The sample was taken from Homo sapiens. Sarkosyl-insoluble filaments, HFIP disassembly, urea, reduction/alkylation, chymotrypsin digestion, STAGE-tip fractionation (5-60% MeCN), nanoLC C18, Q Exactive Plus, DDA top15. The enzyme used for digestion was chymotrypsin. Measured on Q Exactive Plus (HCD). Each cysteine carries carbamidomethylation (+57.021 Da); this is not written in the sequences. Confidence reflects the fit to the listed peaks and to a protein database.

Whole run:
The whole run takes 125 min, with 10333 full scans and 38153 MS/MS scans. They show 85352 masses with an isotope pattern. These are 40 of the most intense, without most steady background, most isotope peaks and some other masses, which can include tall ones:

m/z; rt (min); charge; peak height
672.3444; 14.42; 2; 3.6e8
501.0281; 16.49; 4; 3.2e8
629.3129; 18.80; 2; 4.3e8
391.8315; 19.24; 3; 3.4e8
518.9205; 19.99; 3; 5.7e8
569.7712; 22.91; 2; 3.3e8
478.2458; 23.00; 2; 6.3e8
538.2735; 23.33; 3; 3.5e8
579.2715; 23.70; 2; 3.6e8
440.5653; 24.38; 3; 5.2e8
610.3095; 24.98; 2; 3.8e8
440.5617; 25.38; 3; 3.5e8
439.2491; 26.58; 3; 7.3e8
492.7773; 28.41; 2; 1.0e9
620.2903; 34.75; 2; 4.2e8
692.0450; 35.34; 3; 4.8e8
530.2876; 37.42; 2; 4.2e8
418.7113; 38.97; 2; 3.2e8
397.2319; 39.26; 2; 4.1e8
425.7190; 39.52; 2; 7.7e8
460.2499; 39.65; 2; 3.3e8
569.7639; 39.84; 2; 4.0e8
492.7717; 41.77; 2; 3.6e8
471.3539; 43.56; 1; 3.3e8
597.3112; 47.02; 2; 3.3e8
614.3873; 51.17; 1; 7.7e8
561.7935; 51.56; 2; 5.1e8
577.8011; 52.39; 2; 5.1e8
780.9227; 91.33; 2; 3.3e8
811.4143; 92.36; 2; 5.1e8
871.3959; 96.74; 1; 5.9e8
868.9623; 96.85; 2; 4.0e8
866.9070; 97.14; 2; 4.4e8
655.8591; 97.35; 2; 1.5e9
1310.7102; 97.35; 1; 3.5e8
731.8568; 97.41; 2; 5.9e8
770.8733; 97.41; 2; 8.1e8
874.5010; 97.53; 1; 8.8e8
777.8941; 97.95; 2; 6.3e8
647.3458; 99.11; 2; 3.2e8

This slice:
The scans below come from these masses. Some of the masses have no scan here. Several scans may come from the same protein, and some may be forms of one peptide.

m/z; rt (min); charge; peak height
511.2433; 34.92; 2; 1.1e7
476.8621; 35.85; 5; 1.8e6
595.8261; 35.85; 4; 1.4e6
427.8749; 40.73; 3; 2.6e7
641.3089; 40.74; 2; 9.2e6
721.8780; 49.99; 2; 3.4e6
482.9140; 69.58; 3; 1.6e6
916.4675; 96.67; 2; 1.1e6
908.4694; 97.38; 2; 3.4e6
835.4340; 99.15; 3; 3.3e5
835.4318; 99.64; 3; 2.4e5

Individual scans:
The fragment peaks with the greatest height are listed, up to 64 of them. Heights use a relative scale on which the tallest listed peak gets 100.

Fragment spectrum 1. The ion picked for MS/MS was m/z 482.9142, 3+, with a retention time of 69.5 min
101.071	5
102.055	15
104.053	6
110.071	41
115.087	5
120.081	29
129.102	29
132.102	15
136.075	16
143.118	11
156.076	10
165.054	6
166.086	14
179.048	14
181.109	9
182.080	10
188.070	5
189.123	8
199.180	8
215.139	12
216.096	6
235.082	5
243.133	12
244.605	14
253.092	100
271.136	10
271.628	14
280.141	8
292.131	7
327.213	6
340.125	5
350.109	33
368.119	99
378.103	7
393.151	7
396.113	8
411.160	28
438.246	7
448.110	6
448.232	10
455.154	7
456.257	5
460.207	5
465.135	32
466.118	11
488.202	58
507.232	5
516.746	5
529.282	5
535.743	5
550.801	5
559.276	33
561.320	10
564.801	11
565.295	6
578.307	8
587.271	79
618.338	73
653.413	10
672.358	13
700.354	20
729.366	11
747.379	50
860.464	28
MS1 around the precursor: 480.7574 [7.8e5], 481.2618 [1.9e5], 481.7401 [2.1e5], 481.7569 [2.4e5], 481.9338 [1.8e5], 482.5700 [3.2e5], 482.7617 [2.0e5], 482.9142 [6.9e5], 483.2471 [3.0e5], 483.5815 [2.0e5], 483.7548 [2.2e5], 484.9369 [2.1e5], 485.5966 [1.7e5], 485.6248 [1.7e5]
Identified fragments:
ion	m/z
y1+ +C	179.05
y2+ +I	292.13
y3+ +R	448.23
y4+ +I	561.32
y5+ +G	618.34
y6+ +E	747.38
y7+ +L	860.46
b3++ +RCN	216.10
b4+ +G	488.20
b4++	244.61
b5+ +V	587.27
b6+ +L	700.35
b10++	578.31
y6-H2O+	729.37
a4+	460.21
a5+	559.28
a6+	672.36
internal-GIR	327.21
internal-EGIR	456.26
immonium E	102.06
Best hit: RCNGVLEGIRIC (confident)
From: Myosin-9 (MYH9, P35579) (or a close relative)

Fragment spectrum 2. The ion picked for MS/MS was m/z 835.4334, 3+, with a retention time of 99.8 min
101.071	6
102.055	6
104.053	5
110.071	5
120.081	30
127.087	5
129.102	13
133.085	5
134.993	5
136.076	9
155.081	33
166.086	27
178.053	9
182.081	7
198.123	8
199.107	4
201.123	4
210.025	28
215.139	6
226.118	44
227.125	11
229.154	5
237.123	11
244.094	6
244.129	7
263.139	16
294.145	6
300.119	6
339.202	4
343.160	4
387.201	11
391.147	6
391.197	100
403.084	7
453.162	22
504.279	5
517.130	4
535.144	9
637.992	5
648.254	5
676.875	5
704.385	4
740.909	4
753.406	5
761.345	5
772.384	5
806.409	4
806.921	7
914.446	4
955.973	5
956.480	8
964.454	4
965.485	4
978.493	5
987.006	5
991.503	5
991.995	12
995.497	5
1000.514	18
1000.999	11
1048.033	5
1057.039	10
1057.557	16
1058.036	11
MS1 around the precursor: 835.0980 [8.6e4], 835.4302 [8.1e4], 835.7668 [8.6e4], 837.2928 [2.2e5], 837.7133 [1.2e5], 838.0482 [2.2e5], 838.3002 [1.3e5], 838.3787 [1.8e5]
Identified fragments:
ion	m/z
y1+ +F	166.09
y2+ +A	237.12
y3+ +G	294.15
y4+ +P	391.20
y5+ +L	504.28
b2+ +KD	244.13
b12++	676.88
b14++ +AG	740.91
b19++	1000.51
b2-H2O+	226.12
b18-NH3++	956.48
b19-H2O++	991.50
b19-NH3++	992.00
internal-PG-CO	127.09
internal-PG	155.08
internal-DQ	244.09
internal-ALPG	339.20
internal-DQV	343.16
immonium Q	101.07
immonium E	102.06
immonium M	104.05
immonium F	120.08
Best hit: KDVDRIIGLDQVAGMSETALPGAF selected as M+1 (probable)
From: Myosin-9 (MYH9, P35579)

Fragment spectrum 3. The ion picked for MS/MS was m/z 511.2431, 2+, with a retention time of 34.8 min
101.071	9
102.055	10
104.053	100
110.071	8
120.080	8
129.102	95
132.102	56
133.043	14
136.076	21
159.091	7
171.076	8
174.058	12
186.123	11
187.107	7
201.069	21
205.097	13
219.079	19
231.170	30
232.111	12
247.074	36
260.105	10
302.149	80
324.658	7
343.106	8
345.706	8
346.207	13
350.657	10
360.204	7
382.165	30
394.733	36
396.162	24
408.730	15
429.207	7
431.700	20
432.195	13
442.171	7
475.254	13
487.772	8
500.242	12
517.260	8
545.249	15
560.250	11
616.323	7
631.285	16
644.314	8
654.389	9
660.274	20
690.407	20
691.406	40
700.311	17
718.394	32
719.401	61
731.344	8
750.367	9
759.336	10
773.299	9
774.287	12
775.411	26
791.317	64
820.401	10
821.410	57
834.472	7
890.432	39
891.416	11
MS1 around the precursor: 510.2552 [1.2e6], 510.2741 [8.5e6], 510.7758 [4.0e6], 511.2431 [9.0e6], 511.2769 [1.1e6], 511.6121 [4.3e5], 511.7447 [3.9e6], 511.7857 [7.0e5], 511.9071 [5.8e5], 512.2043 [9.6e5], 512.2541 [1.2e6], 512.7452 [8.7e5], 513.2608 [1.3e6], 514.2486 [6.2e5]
Identified fragments:
ion	m/z
y1+ +L	132.10
y2+ +V	231.17
y6+	718.39
y7+ +G	775.41
y8+ +D	890.43
b2+ +MD	247.07
b4+ +GK	432.20
b5+ +Q	560.25
b6+ +A	631.29
b7+ +C	791.32
b7++	396.16
b7-H2O+	773.30
b7-NH3+	774.29
a2+	219.08
internal-DGKQ	429.21
immonium Q	101.07
immonium M	104.05
immonium C(cam)	133.04
Best hit: MDGKQACVL (confident)
From: Myosin-9 (MYH9, P35579)

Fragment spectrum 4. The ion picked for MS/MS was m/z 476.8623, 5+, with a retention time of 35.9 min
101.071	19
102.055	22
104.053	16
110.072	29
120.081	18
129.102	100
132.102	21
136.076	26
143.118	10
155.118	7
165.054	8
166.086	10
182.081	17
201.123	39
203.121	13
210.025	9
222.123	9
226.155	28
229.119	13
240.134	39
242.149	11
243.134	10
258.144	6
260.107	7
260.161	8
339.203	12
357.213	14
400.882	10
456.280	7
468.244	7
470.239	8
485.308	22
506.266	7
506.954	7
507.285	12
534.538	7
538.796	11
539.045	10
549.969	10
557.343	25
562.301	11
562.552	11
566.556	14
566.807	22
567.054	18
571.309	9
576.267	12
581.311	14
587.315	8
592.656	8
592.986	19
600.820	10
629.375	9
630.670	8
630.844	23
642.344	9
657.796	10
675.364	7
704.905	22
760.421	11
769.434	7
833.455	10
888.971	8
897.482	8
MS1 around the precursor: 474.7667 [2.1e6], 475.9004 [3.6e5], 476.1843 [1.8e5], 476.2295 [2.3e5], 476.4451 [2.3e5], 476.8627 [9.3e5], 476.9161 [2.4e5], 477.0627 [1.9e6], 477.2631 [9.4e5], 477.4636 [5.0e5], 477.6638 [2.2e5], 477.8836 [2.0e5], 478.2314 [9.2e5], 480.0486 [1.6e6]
Identified fragments:
ion	m/z
y1+ +L	132.10
y2+ +Q	260.16
y4+ +PK	485.31
y9++	557.34
y12++ +GTH	704.91
y14++ +EQ	833.46
y15++ +Q	897.48
y16+++ +M	642.34
y17+++ +V	675.36
b2+ +VE	229.12
b3+ +K	357.21
b4+ +V	456.28
b5+ +M	587.32
y2-H2O+	242.15
y2-NH3+	243.13
y13-NH3++	760.42
y15-NH3++	888.97
b3-H2O+	339.20
a2+	201.12
internal-PKFQK	629.38
immonium Q	101.07
immonium E	102.06
immonium M	104.05
immonium H	110.07
immonium F	120.08
Best hit: VEKVMQEQGTHPKFQKPKQL (confident)
From: Myosin-9 (MYH9, P35579)

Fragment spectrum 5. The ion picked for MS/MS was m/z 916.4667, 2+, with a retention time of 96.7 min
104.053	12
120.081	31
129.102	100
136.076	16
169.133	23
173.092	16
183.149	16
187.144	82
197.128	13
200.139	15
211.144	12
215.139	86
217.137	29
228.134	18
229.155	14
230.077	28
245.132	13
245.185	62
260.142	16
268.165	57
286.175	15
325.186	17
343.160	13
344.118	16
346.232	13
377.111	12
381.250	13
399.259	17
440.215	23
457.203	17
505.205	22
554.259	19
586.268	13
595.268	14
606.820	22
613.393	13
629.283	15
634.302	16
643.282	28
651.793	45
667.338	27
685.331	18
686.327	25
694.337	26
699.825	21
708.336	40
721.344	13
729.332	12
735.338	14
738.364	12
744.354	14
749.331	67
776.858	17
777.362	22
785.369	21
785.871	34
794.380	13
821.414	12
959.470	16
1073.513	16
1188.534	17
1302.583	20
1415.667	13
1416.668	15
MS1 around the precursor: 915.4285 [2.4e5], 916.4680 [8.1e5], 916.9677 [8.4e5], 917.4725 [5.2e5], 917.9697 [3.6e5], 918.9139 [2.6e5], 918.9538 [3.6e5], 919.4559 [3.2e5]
Identified fragments:
ion	m/z
y2+ +LL	245.19
y3+ +T	346.23
b2+ +LM	245.13
b5+ +KNM(+15.99)	634.30
b6+ +D	749.33
b8+ +PL	959.47
b9+ +N	1073.51
b10+ +D	1188.53
b11+ +N	1302.58
b11++	651.79
b12+ +I	1415.67
b12++	708.34
b14++ +AT	794.38
y4-H2O+	399.26
b6-CH4SO+	685.33
b11-NH3++	643.28
b12-NH3++	699.83
b13-NH3++	735.34
b14-H2O++	785.37
b14-NH3++	785.87
a2+	217.14
internal-IAT-H2O	268.17
internal-IAT	286.18
internal-PLN	325.19
internal-LND	343.16
internal-NDN	344.12
internal-NM(+15.99)D	377.11
internal-DPLN	440.22
internal-LNDN	457.20
internal-KNM(+15.99)D	505.21
internal-PLNDN	554.26
internal-PLNDNI	667.34
immonium M	104.05
b12+ isotope	1416.67
Best hit: LMKNM(+15.99)DPLNDNIATLL (probable)
From: Myosin-9 (MYH9, P35579)

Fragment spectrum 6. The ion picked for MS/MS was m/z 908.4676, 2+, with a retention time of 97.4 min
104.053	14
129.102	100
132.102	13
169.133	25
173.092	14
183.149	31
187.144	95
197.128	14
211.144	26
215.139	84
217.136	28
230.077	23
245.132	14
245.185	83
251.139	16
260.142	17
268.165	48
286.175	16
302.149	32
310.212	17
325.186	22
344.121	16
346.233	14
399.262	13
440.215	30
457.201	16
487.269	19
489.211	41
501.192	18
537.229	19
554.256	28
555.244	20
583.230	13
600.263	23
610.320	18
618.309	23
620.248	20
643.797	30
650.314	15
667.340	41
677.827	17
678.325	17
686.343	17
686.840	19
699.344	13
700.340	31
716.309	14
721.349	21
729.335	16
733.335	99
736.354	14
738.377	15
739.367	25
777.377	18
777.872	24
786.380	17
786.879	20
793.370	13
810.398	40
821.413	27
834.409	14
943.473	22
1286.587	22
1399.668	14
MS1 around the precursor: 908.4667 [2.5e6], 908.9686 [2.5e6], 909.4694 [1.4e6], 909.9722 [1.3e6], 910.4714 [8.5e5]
Relative to scan 5, the neutral mass is about 16.00 Da lighter. Recurring here: scan 5's b2+, y2+ and y3+. Moved by the same mass, divided by the ion's charge: that scan's b5+ to 618.31, b6+ to 733.34, b8+ to 943.47, b11+ to 1286.59, b11++ to 643.80.
Identified fragments:
ion	m/z
y1+ +L	132.10
y2+ +L	245.19
y3+ +T	346.23
b2+ +LM	245.13
b4+ +KN	487.27
b5+ +M	618.31
b6+ +D	733.34
b8+ +PL	943.47
b11+ +NDN	1286.59
b11++	643.80
b12+ +I	1399.67
b12++	700.34
b14++ +AT	786.38
y4-H2O+	399.26
b6-NH3+	716.31
b14-H2O++	777.38
b14-NH3++	777.87
b15-NH3++	834.41
a2+	217.14
internal-IAT-H2O	268.17
internal-IAT	286.18
internal-PLN	325.19
internal-NDN	344.12
internal-DPLN	440.22
internal-LNDN	457.20
internal-KNMD	489.21
internal-PLNDN	554.26
internal-PLNDNI	667.34
immonium M	104.05
b14++ isotope	786.88
Best hit: LMKNMDPLNDNIATLL (confident)
From: Myosin-9 (MYH9, P35579)

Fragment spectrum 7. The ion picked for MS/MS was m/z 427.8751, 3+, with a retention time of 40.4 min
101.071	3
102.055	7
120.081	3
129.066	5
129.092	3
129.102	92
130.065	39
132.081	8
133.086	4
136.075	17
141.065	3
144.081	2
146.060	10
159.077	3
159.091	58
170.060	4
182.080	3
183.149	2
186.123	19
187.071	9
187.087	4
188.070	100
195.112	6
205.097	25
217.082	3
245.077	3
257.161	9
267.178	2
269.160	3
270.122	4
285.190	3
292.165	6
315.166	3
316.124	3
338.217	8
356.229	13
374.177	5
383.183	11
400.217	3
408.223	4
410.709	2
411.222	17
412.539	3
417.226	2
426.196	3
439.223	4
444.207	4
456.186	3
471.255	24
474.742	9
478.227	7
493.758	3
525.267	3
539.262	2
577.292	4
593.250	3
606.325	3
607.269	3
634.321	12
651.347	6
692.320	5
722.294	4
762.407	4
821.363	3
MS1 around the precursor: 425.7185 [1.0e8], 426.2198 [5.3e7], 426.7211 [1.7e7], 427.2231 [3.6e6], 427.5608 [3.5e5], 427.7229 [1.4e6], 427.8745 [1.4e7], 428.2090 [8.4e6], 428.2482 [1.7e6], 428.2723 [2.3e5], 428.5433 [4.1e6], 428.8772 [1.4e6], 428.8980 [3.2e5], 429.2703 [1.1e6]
Identified fragments:
ion	m/z
y1+ +W	205.10
b2+ +AG	129.07
b3+ +K	257.16
b4+ +V	356.23
b5+ +D	471.26
b6+ +Y	634.32
b7+ +K	762.41
b8++ +A	417.23
b9++ +D	474.74
b10++ +E	539.26
y1-H2O+	187.09
b3-H2O++	120.08
b4-H2O+	338.22
b8-H2O++	408.22
a2+	101.07
a6+	606.33
internal-GKV	285.19
internal-KAD	315.17
internal-GKVD	400.22
internal-KADE	444.21
internal-DYKA	478.23
immonium E	102.06
immonium Y	136.08
immonium W	159.09
Best hit: AGKVDYKADEW (confident)
From: Myosin-9 (MYH9, P35579) (or a close relative)

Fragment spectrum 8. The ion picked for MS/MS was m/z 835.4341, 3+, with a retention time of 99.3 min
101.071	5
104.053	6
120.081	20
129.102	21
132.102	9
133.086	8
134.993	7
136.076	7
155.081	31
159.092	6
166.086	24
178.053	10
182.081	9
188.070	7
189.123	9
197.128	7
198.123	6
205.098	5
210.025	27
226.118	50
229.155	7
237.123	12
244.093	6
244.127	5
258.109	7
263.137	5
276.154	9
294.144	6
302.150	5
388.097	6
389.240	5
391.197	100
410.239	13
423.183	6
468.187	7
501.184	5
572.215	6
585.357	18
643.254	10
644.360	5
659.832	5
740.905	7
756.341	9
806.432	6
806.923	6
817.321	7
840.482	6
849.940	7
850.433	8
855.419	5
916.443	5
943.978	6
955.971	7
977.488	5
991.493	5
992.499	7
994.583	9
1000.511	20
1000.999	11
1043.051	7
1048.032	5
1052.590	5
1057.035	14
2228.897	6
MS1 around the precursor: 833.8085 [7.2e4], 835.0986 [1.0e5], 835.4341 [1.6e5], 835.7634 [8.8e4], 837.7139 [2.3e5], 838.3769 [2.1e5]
Identified fragments:
ion	m/z
y1+ +F	166.09
y2+ +A	237.12
y3+ +G	294.14
y4+ +P	391.20
b2+ +KD	244.13
b7+	840.48
b14++	740.91
b15++ +M	806.43
b16++ +S	849.94
b19++ +ETA	1000.51
b20++ +L	1057.04
b2-H2O+	226.12
b18-H2O++	955.97
b19-H2O++	991.49
b20-H2O++	1048.03
internal-PG	155.08
internal-DQ	244.09
immonium Q	101.07
immonium M	104.05
immonium F	120.08
Best hit: KDVDRIIGLDQVAGMSETALPGAF selected as M+1 (probable)
From: Myosin-9 (MYH9, P35579)

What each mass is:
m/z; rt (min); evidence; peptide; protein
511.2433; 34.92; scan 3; MDGKQACVL; MYH9
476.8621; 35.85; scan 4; VEKVMQEQGTHPKFQKPKQL; MYH9
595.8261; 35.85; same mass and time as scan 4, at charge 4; VEKVMQEQGTHPKFQKPKQL; MYH9
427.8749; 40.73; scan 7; AGKVDYKADEW; MYH9 (or a close relative)
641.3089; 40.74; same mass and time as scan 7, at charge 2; AGKVDYKADEW; MYH9 (or a close relative)
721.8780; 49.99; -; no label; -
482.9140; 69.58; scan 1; RCNGVLEGIRIC; MYH9 (or a close relative)
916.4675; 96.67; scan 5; LMKNM(+15.99)DPLNDNIATLL; MYH9
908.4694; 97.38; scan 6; LMKNMDPLNDNIATLL; MYH9
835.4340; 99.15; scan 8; KDVDRIIGLDQVAGMSETALPGAF selected as M+1; MYH9
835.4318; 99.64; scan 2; KDVDRIIGLDQVAGMSETALPGAF selected as M+1; MYH9

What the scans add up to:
- Scans 1, 2, 3, 4, 5, 6, 7 and 8: 6 peptides of Myosin-9 (MYH9, P35579). These scans cover residues 543-562, 574-600, 613-636, 693-704 and 734-742 of its 1960 residues. 2 of the peptides could also come from a close relative.